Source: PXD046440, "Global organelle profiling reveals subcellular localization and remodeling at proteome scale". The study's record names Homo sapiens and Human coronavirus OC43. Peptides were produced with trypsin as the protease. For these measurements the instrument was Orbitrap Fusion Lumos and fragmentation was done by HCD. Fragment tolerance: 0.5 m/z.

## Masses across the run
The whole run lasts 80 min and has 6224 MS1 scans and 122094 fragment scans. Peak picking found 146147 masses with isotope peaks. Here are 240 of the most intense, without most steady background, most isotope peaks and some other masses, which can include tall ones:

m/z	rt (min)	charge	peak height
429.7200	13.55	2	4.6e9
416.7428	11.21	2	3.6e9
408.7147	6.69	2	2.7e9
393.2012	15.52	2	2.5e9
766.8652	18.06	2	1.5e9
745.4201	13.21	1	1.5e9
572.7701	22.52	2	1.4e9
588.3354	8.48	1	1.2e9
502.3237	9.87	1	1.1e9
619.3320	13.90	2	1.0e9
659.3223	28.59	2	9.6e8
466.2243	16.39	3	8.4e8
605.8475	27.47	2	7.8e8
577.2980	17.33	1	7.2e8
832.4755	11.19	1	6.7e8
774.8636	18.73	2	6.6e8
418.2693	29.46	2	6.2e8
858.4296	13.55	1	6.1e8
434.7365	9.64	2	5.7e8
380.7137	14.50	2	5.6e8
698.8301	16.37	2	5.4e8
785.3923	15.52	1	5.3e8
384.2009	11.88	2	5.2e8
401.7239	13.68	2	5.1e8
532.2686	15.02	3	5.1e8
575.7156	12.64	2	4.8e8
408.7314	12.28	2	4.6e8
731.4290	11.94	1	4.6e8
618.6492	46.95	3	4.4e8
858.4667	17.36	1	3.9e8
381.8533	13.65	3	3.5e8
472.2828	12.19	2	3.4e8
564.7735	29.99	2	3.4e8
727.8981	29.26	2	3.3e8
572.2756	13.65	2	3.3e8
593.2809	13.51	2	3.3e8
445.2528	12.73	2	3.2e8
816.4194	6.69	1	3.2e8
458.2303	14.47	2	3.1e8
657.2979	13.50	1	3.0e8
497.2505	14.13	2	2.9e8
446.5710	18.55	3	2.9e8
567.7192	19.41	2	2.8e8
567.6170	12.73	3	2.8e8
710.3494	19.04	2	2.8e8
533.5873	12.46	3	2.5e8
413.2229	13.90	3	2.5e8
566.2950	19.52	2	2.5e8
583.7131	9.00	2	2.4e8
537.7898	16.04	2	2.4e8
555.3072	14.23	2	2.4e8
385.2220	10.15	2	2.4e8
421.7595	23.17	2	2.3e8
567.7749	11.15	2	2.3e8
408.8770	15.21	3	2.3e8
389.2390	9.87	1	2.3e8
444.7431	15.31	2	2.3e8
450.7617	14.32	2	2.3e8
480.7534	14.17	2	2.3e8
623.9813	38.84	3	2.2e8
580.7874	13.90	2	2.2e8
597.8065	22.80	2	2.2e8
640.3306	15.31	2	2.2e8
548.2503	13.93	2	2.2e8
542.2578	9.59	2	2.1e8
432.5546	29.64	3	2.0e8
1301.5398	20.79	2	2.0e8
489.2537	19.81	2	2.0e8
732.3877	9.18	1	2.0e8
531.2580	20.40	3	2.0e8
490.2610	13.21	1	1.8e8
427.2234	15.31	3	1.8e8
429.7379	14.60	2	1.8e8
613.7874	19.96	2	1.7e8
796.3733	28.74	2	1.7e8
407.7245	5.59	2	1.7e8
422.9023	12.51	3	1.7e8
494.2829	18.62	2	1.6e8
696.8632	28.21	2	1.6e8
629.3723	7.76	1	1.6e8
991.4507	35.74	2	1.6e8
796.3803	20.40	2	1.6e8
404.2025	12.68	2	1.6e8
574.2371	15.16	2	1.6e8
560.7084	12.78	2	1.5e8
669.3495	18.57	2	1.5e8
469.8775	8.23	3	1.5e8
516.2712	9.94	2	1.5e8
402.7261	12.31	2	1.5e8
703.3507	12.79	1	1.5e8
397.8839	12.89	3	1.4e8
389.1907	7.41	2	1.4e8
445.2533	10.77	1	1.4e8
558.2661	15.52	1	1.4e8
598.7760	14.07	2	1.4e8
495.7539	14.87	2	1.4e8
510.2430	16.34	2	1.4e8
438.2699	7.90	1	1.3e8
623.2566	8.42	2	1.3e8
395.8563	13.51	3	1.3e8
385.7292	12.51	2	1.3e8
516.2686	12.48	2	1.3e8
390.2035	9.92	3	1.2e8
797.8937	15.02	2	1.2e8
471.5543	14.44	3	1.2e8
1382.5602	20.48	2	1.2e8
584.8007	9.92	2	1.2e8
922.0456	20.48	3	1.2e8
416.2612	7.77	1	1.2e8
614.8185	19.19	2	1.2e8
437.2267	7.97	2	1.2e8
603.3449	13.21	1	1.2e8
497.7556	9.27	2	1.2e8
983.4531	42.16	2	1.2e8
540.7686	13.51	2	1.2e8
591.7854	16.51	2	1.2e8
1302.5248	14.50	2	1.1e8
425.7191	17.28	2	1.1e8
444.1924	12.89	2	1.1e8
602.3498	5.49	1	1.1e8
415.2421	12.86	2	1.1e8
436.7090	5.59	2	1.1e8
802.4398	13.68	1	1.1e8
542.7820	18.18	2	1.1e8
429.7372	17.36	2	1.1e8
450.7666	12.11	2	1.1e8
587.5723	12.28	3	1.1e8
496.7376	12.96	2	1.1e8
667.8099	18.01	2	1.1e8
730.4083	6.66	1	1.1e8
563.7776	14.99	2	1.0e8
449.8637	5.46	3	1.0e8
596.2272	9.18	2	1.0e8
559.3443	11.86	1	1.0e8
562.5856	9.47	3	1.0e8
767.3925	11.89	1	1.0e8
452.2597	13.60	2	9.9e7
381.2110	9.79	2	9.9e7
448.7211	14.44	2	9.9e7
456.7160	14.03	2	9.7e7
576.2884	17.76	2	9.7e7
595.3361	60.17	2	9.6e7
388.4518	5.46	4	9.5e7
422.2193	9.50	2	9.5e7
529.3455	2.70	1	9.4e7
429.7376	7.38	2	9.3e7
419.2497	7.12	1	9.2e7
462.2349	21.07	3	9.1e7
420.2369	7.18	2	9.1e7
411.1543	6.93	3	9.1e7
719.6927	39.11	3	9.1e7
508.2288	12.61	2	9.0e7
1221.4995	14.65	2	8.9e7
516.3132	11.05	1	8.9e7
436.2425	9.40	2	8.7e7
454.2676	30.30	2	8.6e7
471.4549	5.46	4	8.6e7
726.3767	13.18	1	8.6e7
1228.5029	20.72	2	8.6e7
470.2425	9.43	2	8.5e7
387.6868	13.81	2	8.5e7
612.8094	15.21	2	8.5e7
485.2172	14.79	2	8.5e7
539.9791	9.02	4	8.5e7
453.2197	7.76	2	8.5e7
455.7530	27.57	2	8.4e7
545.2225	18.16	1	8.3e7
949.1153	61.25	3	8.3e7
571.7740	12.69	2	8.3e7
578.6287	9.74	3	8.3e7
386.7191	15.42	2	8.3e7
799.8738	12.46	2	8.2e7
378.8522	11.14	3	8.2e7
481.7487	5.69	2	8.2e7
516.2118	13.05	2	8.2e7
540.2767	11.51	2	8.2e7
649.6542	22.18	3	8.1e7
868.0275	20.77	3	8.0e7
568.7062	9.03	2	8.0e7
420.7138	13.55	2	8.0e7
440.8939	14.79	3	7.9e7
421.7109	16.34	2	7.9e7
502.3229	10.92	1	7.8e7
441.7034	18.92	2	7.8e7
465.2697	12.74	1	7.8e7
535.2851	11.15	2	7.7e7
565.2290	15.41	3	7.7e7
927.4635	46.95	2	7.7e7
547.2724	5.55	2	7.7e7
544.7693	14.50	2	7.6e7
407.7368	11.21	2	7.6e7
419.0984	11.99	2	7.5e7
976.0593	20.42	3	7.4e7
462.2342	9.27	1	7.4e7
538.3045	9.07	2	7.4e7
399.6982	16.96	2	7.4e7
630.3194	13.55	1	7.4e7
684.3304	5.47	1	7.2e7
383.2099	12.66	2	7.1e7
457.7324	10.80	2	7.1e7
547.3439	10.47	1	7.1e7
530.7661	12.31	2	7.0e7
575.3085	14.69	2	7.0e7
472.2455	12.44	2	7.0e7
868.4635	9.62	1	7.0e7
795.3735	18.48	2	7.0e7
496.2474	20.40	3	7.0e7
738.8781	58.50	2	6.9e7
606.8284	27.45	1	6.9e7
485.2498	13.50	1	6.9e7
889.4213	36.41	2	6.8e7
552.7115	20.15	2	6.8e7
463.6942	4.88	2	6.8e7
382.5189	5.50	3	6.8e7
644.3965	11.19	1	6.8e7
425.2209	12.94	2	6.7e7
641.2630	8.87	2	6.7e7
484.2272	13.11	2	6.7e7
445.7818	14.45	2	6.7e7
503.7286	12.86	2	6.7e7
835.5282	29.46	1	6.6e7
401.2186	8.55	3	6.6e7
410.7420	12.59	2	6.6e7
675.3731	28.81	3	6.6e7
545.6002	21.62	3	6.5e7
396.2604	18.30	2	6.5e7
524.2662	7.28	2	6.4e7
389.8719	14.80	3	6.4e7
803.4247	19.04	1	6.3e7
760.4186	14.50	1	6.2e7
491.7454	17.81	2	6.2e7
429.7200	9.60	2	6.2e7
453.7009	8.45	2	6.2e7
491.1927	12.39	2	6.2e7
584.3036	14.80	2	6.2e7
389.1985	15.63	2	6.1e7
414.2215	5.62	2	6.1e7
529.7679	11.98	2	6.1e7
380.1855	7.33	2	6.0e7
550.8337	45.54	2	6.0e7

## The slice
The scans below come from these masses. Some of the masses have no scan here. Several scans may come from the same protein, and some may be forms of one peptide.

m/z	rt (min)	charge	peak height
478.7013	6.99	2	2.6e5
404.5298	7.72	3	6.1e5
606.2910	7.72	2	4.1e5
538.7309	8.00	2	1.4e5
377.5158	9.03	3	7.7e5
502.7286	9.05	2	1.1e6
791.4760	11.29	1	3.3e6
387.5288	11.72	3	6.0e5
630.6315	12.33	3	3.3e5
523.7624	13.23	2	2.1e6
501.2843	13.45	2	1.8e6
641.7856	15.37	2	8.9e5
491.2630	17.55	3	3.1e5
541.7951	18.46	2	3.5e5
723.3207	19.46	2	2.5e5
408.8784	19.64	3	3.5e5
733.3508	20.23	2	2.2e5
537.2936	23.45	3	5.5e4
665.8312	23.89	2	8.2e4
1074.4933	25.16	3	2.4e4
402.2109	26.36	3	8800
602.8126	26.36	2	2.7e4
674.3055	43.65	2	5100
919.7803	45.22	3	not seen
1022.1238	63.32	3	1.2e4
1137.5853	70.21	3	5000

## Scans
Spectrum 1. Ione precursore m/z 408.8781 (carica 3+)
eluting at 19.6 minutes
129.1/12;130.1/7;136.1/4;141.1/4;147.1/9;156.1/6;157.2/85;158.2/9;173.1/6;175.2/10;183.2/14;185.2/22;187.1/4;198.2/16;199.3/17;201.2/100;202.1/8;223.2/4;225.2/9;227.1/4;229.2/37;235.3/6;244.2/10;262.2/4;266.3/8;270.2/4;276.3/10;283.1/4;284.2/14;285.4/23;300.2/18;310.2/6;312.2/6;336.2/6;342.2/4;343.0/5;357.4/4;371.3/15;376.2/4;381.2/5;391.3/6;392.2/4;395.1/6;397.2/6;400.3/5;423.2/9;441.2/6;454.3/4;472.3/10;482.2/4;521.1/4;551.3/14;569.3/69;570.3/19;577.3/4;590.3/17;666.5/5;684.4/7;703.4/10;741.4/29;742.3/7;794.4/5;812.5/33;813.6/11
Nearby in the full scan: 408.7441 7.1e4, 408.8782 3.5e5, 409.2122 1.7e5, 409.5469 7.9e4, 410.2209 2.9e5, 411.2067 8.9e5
Fragment ions: y1-H2O at 129.1; y1 at 147.1; a2 at 157.2; b2 at 185.2; y6³⁺ at 229.2; y2 at 284.2; y5²⁺ at 285.4; b3 at 300.2; y3 at 371.3; y4 at 472.3; y5-H2O at 551.3; y5 at 569.3; y5+i at 570.3; y11²⁺ at 577.3; y6 at 684.4; y7 at 741.4; y7+i at 742.3; y8-H2O at 794.4; y8 at 812.5; y8+i at 813.6
Candidate: ALDLAGDPTSHK - almost certain
Protein: Nuclear protein MDM1 (MDM1, Q8TC05)

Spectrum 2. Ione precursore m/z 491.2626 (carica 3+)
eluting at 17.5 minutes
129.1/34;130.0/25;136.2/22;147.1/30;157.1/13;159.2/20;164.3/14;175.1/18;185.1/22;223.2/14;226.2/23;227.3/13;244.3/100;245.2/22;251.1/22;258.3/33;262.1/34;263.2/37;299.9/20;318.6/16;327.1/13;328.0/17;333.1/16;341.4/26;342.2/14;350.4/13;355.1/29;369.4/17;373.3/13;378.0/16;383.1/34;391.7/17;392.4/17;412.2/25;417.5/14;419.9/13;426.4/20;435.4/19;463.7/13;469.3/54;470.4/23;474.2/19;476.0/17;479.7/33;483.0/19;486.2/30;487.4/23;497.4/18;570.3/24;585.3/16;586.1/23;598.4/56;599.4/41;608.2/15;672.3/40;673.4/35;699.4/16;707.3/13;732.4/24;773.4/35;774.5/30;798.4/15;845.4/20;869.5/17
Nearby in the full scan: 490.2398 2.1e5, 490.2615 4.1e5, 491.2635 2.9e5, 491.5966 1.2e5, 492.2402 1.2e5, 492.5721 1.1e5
Fragment ions: a1 or y1-H2O at 129.1; y1 at 147.1; y2 at 244.3; b2 at 258.3; b5²⁺ at 299.9; a3 at 327.1; b6²⁺ at 350.4; b3 or y3-H2O at 355.1; y3 at 373.3; b8-H2O²⁺ at 435.4; b4 at 469.3; b4+i at 470.4; y4 at 486.2; y5 at 585.3; b5 at 598.4; y6 at 672.3; b6 at 699.4; y7 at 773.4
Candidate: RTPNETTSVLEPK - almost certain
Protein: Arginine/serine-rich protein PNISR (PNISR, Q8TF01)

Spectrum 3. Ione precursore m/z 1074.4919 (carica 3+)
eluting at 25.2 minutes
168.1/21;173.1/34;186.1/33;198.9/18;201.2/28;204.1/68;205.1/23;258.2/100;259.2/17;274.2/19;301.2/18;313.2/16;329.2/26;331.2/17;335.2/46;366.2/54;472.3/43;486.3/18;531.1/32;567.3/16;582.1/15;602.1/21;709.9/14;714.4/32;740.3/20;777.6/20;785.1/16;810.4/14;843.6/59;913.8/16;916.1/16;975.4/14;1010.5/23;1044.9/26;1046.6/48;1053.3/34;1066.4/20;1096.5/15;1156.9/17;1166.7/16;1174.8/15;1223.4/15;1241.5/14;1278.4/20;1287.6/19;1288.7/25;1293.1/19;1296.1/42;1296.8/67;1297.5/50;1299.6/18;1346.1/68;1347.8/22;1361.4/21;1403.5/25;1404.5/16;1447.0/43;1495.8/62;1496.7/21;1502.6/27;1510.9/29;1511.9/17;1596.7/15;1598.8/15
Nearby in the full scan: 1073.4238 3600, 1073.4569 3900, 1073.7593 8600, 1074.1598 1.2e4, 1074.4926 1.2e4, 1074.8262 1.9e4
Fragment ions: y3²⁺ at 168.1; a2 at 173.1; b2 at 201.2; b3 at 258.2; a4 or y5²⁺ at 301.2; b4 at 329.2; y3 at 335.2; y4 at 472.3; y6 at 714.4; y7 at 843.6; y17²⁺ at 975.4; y19²⁺ at 1053.3; y21²⁺ at 1174.8; y23²⁺ at 1296.1; y11 at 1299.6; y24²⁺ at 1346.1; y25²⁺ at 1403.5; y26²⁺ at 1447.0; y13 at 1495.8; y13+i at 1496.7; y28²⁺ at 1510.9
Candidate: AEGASDVENNEGVTNHTPVNENVELEHSTK with an M+1 precursor - about even / AEGASDVENNEGVTN(deam)HTPVNENVELEHSTK - about even / AEGASDVEN(deam)NEGVTNHTPVNENVELEHSTK - less likely / AEGASDVENN(deam)EGVTNHTPVNENVELEHSTK - less likely
Protein: Nuclear protein MDM1 (MDM1, Q8TC05)

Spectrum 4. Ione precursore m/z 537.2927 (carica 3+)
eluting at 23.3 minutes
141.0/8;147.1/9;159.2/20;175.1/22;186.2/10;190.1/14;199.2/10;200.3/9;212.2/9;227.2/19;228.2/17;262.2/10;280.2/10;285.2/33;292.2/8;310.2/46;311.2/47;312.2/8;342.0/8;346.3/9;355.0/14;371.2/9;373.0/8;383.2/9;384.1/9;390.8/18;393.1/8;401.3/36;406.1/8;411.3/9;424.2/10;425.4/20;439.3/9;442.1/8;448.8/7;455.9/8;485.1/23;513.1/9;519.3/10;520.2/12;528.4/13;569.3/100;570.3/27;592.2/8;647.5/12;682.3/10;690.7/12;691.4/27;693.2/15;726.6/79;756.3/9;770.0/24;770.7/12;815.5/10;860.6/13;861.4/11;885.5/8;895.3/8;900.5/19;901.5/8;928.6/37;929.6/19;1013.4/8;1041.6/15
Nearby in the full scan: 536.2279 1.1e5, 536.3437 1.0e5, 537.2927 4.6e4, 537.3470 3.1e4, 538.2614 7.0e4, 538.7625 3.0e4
Fragment ions: b2 at 159.2; y1 at 175.1; y5²⁺ at 285.2; y3-H2O at 383.2; y3 at 401.3; y8²⁺ at 442.1; b10-H2O²⁺ at 455.9; y5 at 569.3; y5+i at 570.3; y12²⁺ at 647.5; y14²⁺ at 726.6; y15²⁺ at 770.0; b9 at 815.5; b10 at 928.6; b10+i at 929.6; b11 at 1041.6
Candidate: ASASTRPGSLLPAPER - almost certain
Protein: Transcription factor E2F8 (E2F8, A0AVK6)

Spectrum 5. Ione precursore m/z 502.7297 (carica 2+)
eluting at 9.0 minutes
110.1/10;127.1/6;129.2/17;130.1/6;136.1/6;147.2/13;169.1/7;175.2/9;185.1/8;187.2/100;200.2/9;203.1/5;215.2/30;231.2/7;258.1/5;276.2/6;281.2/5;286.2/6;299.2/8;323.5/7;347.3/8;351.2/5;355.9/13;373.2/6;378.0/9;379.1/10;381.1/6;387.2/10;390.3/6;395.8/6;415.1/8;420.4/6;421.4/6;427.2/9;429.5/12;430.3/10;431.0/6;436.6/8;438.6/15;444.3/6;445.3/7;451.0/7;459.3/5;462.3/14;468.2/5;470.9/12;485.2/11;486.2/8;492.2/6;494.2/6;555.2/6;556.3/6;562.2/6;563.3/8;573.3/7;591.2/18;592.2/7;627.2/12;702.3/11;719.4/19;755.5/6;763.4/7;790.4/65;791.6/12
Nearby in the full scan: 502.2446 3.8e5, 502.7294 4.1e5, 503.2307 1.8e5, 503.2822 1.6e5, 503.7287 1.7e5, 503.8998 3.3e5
Fragment ions: y1-H2O at 129.2; y1 at 147.2; a2 at 187.2; b2 at 215.2; y2 at 276.2; b3 at 286.2; y3 at 347.3; y7²⁺ at 395.8; y4-H2O at 444.3; y4 at 462.3; y5-H2O at 573.3; y5 at 591.2; y5+i at 592.2; y6-NH3 at 702.3; y6 at 719.4; y7 at 790.4; y7+i at 791.6
Candidate: DVAQEDAEK - almost certain
Protein: Ral GTPase-activating protein subunit alpha-2 (RALGAPA2, Q2PPJ7)

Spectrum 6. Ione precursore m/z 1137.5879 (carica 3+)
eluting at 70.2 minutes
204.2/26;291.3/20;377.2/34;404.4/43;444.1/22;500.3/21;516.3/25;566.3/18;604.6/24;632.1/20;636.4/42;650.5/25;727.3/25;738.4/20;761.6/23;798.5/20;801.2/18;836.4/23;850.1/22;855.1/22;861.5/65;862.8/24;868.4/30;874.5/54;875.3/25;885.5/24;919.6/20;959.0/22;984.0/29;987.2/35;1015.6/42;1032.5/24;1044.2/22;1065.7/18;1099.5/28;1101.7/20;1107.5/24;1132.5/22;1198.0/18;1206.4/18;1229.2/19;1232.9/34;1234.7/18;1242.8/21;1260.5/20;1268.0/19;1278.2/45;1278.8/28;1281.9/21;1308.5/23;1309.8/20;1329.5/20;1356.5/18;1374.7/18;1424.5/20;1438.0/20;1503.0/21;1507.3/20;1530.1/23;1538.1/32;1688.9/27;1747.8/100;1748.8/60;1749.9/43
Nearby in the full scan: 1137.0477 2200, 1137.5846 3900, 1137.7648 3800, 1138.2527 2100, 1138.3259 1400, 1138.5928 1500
Fragment ions: y2 at 204.2; y3 at 291.3; y4 at 404.4; y5-NH3 at 500.3; y6 at 604.6; y9 at 861.5; b9-NH3 at 868.4; y17²⁺ at 874.5; b9 at 885.5; y19²⁺ or b19²⁺ at 987.2; b10-NH3 at 1015.6; b10 at 1032.5; a11 at 1101.7; y13 at 1308.5; y15 at 1538.1; y17 at 1747.8; y17+i at 1748.8
Candidate: GLENVSATLFPSGYLIPLTQC(cam)SSLGAESILSGK with an M+1 precursor - highly likely
Protein: Transcription factor E2F8 (E2F8, A0AVK6)

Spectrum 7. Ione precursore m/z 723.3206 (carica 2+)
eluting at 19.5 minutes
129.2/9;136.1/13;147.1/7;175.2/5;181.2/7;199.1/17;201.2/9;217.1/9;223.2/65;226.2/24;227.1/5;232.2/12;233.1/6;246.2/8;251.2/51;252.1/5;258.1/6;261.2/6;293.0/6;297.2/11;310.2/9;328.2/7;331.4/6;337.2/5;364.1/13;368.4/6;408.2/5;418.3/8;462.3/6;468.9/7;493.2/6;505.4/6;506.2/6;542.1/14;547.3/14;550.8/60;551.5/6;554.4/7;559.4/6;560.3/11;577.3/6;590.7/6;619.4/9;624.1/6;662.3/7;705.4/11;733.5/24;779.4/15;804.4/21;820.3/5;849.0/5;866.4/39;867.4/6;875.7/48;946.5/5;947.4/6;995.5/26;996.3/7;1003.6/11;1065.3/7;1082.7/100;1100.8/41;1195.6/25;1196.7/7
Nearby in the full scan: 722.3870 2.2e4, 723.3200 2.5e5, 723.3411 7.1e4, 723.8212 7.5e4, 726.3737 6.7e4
Fragment ions: Imm-Y at 136.1; y1 at 175.2; a2 at 223.2; y2 at 232.2; b2 at 251.2; y6²⁺ at 310.2; b3 at 364.1; y4 at 418.3; y5 at 505.4; y6 at 619.4; y7 at 779.4; y8 at 866.4; y8+i at 867.4; y9 at 995.5; y9+i at 996.3; y10 at 1082.7; y11 at 1195.6; y11+i at 1196.7
Candidate: SYLSESC(cam)NSSVGR - almost certain
Protein: Nuclear protein MDM1 (MDM1, Q8TC05)

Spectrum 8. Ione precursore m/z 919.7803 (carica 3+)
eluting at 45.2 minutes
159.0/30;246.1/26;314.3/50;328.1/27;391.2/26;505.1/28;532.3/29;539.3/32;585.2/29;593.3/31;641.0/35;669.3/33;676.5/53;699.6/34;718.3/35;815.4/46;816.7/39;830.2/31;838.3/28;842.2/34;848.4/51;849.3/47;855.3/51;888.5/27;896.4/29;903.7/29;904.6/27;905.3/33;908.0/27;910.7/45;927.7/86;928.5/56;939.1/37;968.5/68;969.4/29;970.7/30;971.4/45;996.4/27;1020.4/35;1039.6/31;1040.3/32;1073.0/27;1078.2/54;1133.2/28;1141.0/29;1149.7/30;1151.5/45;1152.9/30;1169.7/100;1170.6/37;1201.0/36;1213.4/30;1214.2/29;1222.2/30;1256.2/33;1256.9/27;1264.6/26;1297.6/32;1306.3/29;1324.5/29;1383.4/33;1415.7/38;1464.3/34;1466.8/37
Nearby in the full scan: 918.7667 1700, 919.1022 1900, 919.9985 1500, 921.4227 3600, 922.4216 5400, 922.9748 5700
Fragment ions: Imm-W at 159.0; y2 at 246.1; b3 at 314.3; y5 at 532.3; y6 at 718.3; y14²⁺ at 815.4; b16²⁺ at 830.2; b23³⁺ or y7-NH3 at 838.3; y7 at 855.3; b8 at 903.7; y8 at 968.5; y8+i at 969.4; y18²⁺ at 971.4; b19²⁺ at 1020.4; y19²⁺ at 1040.3; y21²⁺ at 1141.0; y10 at 1213.4; b23²⁺ at 1256.9; b24²⁺ at 1306.3; b14 at 1415.7
Candidate: VDVYTTHSPAGTSVQ(deam)NMLHWSQAVK - about even / VDVYTTHSPAGTSVQN(deam)MLHWSQAVK - less likely / VDVYTTHSPAGTSVQNMLHWSQAVK with an M+1 precursor - less likely
Protein: Lysosomal acid lipase/cholesteryl ester hydrolase (LIPA, P38571)

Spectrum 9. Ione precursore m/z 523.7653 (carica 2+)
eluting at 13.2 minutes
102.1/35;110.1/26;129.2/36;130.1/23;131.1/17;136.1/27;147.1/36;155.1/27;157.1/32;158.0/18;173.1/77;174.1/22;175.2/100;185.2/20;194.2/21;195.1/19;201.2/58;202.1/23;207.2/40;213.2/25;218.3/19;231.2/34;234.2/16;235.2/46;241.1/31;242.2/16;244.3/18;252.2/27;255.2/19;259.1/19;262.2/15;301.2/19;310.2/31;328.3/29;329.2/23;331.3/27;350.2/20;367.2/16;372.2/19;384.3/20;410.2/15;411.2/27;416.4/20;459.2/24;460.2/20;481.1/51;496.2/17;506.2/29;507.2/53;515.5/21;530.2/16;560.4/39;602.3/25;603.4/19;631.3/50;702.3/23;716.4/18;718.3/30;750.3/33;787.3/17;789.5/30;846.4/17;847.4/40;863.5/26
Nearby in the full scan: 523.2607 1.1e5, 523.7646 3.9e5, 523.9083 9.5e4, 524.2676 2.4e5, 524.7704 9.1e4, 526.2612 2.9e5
Fragment ions: y1-H2O at 129.2; y1 at 147.1; y2 at 218.3; y3 or b3 at 331.3; b4 or y4 at 459.2; b6 or y6 at 716.4; y7 at 847.4
Candidate: QAMQEQLAK - highly likely
Protein: U3 small nucleolar RNA-associated protein 14 homolog C (UTP14C, Q5TAP6)

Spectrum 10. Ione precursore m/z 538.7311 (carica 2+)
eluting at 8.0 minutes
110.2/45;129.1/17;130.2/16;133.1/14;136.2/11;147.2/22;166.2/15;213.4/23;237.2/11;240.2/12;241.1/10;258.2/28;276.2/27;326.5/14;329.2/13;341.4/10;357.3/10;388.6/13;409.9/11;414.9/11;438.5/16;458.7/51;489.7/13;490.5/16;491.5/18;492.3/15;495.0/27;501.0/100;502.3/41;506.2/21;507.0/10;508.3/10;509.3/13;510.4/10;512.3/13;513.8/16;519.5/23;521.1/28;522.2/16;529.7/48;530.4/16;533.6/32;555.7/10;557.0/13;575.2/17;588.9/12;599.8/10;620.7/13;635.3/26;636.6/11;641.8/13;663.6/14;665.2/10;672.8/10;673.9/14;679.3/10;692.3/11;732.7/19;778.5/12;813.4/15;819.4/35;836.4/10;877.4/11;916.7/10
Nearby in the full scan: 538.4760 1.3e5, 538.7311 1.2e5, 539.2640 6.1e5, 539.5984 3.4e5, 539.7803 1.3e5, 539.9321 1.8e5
Fragment ions: y1-H2O at 129.1; a1 at 133.1; y1 at 147.2; b2-H2O at 240.2; b2 at 258.2; y2 at 276.2; y8²⁺ at 458.7; y4 at 502.3; precursor-H2O²⁺ at 529.7; b5 at 575.2; y7 at 819.4; y8 at 916.7
Candidate: C(cam)PSTEPEEK - almost certain
Protein: Nuclear protein MDM1 (MDM1, Q8TC05)

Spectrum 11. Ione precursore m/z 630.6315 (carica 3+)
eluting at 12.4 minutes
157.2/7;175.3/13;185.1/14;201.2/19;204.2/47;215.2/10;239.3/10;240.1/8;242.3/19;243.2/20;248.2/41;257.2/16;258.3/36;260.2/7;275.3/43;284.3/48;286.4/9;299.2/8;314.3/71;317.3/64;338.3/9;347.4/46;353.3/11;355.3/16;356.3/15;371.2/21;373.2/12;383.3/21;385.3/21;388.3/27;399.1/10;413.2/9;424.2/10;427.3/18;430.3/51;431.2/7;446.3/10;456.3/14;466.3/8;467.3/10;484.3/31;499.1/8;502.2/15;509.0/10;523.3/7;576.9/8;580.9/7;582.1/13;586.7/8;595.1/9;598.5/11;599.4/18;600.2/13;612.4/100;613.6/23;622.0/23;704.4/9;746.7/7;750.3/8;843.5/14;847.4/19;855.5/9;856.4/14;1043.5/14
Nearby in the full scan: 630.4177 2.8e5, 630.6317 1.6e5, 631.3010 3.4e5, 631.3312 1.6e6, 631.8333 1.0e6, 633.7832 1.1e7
Fragment ions: y2 at 248.2; b3 at 373.2; y8²⁺ at 424.2; y7 at 750.3; b7 at 843.5; y8 at 847.4; b9 at 1043.5
Candidate: RSELNQDAEPASSQETK - highly likely
Protein: U3 small nucleolar RNA-associated protein 14 homolog C (UTP14C, Q5TAP6)

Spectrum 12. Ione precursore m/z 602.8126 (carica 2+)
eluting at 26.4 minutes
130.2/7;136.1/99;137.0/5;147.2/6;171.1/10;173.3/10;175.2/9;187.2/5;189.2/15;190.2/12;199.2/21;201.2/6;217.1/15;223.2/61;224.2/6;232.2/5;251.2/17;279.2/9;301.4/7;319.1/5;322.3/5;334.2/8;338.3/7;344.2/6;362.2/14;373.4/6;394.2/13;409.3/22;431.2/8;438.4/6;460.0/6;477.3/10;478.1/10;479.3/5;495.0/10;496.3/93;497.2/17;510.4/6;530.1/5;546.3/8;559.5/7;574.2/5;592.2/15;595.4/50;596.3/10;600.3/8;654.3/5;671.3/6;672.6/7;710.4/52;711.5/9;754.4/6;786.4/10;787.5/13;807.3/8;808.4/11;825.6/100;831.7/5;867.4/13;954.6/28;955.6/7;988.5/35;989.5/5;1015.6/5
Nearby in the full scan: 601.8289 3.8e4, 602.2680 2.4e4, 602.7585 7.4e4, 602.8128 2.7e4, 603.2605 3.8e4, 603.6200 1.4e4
Fragment ions: y1-NH3 at 130.2; Imm-Y at 136.1; y1 at 147.2; a2 at 223.2; b2 at 251.2; b3 at 338.3; y3 at 373.4; y4 at 510.4; y9²⁺ at 559.5; y6 at 754.4; y7 at 867.4; y8 at 954.6; y8+i at 955.6
Candidate: SYSIEDHIIK - highly likely
Protein: Transcription factor E2F8 (E2F8, A0AVK6)

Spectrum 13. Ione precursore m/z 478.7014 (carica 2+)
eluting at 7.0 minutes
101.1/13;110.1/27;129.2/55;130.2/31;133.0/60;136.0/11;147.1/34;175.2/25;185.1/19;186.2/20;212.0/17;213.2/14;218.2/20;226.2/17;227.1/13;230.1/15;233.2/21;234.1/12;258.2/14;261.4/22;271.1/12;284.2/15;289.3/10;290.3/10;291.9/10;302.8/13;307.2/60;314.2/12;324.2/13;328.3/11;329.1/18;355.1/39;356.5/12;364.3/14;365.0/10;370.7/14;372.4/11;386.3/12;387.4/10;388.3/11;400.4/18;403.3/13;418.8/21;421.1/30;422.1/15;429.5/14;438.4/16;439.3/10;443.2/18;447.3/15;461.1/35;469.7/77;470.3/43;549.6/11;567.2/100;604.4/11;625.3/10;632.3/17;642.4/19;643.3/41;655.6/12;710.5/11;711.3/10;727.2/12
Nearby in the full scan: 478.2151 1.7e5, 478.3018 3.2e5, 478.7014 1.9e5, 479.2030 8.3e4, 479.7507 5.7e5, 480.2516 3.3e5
Fragment ions: a1 at 101.1; y1-H2O at 129.2; Imm-Y at 136.0; y1 at 147.1; b2-H2O at 212.0; b2 at 230.1; y2 at 307.2; y5²⁺ at 364.3; precursor-H2O²⁺ at 469.7; y4 at 567.2; b5-H2O at 632.3; y5 at 727.2
Candidate: QTC(cam)PYC(cam)K - almost certain
Protein: E3 ubiquitin ligase RNF121 (RNF121, Q9H920) (or a close relative)

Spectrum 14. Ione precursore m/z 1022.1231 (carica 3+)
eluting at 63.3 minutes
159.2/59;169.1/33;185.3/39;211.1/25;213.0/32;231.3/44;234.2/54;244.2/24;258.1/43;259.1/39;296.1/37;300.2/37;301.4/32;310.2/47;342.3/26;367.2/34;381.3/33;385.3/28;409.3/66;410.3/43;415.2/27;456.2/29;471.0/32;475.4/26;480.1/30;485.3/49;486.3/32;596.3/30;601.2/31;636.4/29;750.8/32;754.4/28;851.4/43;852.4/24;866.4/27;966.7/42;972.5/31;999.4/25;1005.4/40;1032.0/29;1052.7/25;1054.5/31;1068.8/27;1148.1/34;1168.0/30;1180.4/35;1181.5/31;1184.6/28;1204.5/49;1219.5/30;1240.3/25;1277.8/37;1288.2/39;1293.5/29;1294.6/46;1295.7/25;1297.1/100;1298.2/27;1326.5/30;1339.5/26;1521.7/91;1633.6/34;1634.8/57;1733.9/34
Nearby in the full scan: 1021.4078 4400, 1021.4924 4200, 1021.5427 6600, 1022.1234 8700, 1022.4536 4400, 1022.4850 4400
Fragment ions: Imm-W at 159.2; a2 at 231.3; y2 at 234.2; b4-NH3 at 456.2; y9 at 1052.7; y18²⁺ at 1054.5; y20²⁺ at 1204.5; y22²⁺ at 1297.1
Candidate: EEVDPSDWIGLYHIDENSPAN(deam)FWDSK - less likely / EEVDPSDWIGLYHIDENSPANFWDSK with an M+1 precursor - less likely / EEVDPSDWIGLYHIDEN(deam)SPANFWDSK - less likely
Protein: E3 ubiquitin-protein ligase HECW2 (HECW2, Q9P2P5), if the peptide is right

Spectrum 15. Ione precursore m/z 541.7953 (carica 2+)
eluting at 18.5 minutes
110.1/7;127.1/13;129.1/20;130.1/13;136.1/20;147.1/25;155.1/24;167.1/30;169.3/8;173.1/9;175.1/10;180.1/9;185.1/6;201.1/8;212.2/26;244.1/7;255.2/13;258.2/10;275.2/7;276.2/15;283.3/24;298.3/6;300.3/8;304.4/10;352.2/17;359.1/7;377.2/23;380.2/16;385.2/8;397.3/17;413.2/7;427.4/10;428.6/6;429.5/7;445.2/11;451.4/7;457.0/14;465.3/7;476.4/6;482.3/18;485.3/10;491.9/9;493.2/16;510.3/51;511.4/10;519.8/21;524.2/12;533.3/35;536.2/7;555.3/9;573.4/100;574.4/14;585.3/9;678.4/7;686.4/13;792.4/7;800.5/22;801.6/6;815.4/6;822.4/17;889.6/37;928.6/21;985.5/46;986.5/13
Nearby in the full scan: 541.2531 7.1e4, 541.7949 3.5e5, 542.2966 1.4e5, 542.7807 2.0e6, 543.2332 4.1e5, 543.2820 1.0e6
Fragment ions: a2 at 127.1; y1-H2O at 129.1; y1 at 147.1; b2 at 155.1; b3 at 212.2; a4 at 255.2; y2-H2O at 258.2; y2 at 276.2; b4 at 283.3; y3 at 377.2; b5-NH3 at 380.2; b5 at 397.3; y4 at 476.4; a6 at 482.3; b6 at 510.3; b6+i at 511.4; precursor-H2O²⁺ at 533.3; y5-H2O at 555.3; y5 at 573.4; y5+i at 574.4; a8 at 678.4; y6 at 686.4; y7 at 800.5; y7+i at 801.6; y9 at 928.6; y10 at 985.5; y10+i at 986.5
Candidate: PGGANIPVTEK - almost certain
Protein: E3 ubiquitin-protein ligase HECW2 (HECW2, Q9P2P5)

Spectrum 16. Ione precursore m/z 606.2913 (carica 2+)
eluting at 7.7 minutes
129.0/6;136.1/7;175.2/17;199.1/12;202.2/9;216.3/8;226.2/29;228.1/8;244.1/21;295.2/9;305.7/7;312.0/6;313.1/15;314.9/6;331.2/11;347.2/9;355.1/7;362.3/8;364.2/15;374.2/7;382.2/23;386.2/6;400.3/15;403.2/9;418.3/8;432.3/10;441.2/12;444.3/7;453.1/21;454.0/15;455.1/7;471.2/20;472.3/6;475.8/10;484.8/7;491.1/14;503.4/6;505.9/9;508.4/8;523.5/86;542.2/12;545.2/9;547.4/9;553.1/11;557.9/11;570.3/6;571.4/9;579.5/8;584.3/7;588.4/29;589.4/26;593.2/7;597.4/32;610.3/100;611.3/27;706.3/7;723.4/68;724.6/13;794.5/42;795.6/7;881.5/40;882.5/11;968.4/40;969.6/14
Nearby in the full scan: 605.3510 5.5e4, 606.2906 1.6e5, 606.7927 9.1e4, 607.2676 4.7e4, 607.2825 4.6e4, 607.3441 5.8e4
Fragment ions: y1 at 175.2; a2 at 216.3; b2-H2O at 226.2; b2 at 244.1; y2-NH3 at 295.2; y5²⁺ at 305.7; y2 at 312.0; b3-H2O at 313.1; b3 at 331.2; y6²⁺ at 362.3; b4-H2O at 400.3; b4 at 418.3; y8²⁺ at 441.2; b5-H2O at 471.2; y9²⁺ at 484.8; y4 at 523.5; b6-H2O at 584.3; y5-NH3 at 593.2; precursor-H2O²⁺ at 597.4; y5 at 610.3; y5+i at 611.3; y6-NH3 at 706.3; y6 at 723.4; y6+i at 724.6; y7 at 794.5; y7+i at 795.6; y8 at 881.5; y8+i at 882.5; y9 at 968.4; y9+i at 969.6
Candidate: ENSSALSPNHR - almost certain
Protein: Transcription factor E2F8 (E2F8, A0AVK6)

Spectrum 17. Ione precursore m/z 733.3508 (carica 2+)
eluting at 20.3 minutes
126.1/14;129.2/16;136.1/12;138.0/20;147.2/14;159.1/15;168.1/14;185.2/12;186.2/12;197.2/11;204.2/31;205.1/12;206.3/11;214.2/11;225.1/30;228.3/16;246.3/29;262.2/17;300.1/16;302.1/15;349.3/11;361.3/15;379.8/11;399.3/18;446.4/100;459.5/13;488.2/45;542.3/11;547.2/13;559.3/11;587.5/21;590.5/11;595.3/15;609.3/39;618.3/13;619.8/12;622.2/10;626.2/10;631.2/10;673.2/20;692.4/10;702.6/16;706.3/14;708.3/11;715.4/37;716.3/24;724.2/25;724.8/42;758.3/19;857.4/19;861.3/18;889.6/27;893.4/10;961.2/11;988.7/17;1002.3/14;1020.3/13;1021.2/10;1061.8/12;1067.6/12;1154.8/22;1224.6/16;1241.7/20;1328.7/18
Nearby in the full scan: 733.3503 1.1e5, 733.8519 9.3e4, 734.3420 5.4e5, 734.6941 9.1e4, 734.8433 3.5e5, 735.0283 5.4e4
Fragment ions: y1-H2O at 129.2; Imm-Y at 136.1; y1 at 147.2; a2 at 197.2; b2 at 225.1; y2 at 262.2; y3 at 349.3; b4 at 399.3; y4 at 446.4; y5 at 609.3; y6 at 708.3; precursor-H2O²⁺ at 724.8; b7 at 758.3; b8 at 857.4; y9 at 1067.6; y10 at 1154.8; y11-NH3 at 1224.6; y11 at 1241.7; y12 at 1328.7
Candidate: HSSSPYVVYPSDK - almost certain
Protein: Centrosomal protein of 57 kDa (CEP57, Q86XR8)

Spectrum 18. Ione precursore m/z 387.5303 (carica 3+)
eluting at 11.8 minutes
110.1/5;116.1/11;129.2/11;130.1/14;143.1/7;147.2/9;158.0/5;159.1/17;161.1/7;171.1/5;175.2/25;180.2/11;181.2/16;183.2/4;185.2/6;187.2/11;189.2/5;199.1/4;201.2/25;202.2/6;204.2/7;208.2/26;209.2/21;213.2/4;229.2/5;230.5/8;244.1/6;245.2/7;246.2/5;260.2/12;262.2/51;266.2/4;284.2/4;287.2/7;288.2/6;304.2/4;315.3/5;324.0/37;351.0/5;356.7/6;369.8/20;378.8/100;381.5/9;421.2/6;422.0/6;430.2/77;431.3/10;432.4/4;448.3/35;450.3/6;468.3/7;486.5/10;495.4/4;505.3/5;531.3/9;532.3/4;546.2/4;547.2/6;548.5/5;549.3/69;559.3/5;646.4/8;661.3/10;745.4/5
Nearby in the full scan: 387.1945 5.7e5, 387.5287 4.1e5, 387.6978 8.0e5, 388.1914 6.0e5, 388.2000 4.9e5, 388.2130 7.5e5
Fragment ions: Imm-W at 159.1; y1 at 175.2; b2 at 187.2; y2 at 262.2; b6²⁺ at 324.0; y10²⁺ at 531.3; b6 at 646.4
Candidate: VSWSGEPVGSR - about even
Protein: Isoform 2 of Spermatogenesis-defective protein 39 homolog (VIPAS39, Q9H9C1-2), if the peptide is right

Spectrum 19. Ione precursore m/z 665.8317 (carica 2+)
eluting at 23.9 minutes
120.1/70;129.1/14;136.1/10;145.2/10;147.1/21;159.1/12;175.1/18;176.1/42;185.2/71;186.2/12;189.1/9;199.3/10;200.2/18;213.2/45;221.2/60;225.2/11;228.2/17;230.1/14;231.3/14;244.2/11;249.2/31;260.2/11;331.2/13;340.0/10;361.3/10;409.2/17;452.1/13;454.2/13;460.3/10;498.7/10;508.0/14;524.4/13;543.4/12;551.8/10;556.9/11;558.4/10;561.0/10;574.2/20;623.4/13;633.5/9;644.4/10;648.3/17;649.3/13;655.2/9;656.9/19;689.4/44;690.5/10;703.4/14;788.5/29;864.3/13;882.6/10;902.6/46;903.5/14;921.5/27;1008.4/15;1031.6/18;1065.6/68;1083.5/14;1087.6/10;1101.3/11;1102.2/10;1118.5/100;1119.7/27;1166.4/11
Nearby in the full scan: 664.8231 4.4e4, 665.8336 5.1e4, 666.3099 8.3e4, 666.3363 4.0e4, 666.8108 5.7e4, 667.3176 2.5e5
Fragment ions: y1 at 175.1; a2 at 185.2; b2 at 213.2; y4 at 460.3; b5 at 543.4; y5 at 574.2; precursor-H2O²⁺ at 656.9; y6 at 689.4; y6+i at 690.5; y7 at 788.5; y8 at 902.6; y8+i at 903.5; y9 at 1031.6; y10 at 1118.5; y10+i at 1119.7
Candidate: VLSENVDNGLDR - almost certain
Protein: Nuclear protein MDM1 (MDM1, Q8TC05)

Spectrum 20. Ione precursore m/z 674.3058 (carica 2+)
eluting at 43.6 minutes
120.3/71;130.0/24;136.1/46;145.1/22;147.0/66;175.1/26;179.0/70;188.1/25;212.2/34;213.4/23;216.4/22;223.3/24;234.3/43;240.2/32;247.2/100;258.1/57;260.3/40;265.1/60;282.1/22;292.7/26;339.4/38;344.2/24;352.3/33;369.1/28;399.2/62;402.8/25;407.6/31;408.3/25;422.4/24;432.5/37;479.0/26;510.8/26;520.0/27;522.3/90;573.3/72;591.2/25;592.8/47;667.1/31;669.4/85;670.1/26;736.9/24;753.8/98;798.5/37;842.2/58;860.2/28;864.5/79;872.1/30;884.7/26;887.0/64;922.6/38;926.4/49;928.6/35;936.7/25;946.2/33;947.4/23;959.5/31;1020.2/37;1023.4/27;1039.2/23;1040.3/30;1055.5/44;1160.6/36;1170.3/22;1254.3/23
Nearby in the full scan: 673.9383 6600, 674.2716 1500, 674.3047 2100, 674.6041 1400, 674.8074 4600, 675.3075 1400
Fragment ions: Imm-F at 120.3; y1-NH3 at 130.0; Imm-Y at 136.1; y1 at 147.0; y2 at 260.3; a2 at 265.1; y4 at 522.3; y5 at 669.4; y6 at 798.5; y7 at 926.4; y8 at 1055.5
Candidate: EYEQEFDFIK - almost certain
Protein: Transcription factor E2F8 (E2F8, A0AVK6)

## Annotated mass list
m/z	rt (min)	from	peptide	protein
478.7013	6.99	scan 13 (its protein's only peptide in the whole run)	QTC(cam)PYC(cam)K	RNF121 (or a close relative) (rests on one peptide)
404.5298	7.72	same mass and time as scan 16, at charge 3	ENSSALSPNHR	E2F8
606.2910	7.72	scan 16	ENSSALSPNHR	E2F8
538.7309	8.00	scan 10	C(cam)PSTEPEEK	MDM1
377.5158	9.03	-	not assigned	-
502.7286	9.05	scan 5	DVAQEDAEK	RALGAPA2
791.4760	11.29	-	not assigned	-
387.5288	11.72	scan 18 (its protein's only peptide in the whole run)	VSWSGEPVGSR (only a guess)	VIPAS39, if the peptide is right (rests on one peptide)
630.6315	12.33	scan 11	RSELNQDAEPASSQETK	UTP14C
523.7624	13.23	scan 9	QAMQEQLAK	UTP14C
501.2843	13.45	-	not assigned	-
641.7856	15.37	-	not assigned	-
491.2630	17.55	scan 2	RTPNETTSVLEPK	PNISR
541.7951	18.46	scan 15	PGGANIPVTEK	HECW2
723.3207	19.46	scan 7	SYLSESC(cam)NSSVGR	MDM1
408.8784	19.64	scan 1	ALDLAGDPTSHK	MDM1
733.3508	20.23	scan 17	HSSSPYVVYPSDK	CEP57
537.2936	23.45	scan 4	ASASTRPGSLLPAPER	E2F8
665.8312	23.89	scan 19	VLSENVDNGLDR	MDM1
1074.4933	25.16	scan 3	AEGASDVENNEGVTNHTPVNENVELEHSTK with an M+1 precursor (uncertain)	MDM1
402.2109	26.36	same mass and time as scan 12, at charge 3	SYSIEDHIIK	E2F8
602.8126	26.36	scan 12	SYSIEDHIIK	E2F8
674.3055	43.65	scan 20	EYEQEFDFIK	E2F8
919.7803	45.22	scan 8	VDVYTTHSPAGTSVQ(deam)NMLHWSQAVK (modification uncertain)	LIPA
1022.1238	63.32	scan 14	EEVDPSDWIGLYHIDENSPAN(deam)FWDSK (only a guess)	HECW2, if the peptide is right
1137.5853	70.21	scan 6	GLENVSATLFPSGYLIPLTQC(cam)SSLGAESILSGK with an M+1 precursor	E2F8

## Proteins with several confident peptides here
- Scans 1, 3, 7, 10 and 19: 5 peptides of Nuclear protein MDM1 (MDM1, Q8TC05). These scans cover residues 20-32, 128-169, 389-400 and 405-413 of its 714 residues.
- Scans 4, 6, 12, 16 and 20: 5 peptides of Transcription factor E2F8 (E2F8, A0AVK6). These scans cover residues 213-232, 573-588 and 625-668 of its 867 residues.
- Scans 9 and 11: 2 peptides of U3 small nucleolar RNA-associated protein 14 homolog C (UTP14C, Q5TAP6). These scans cover residues 320-328 and 431-447 of its 766 residues.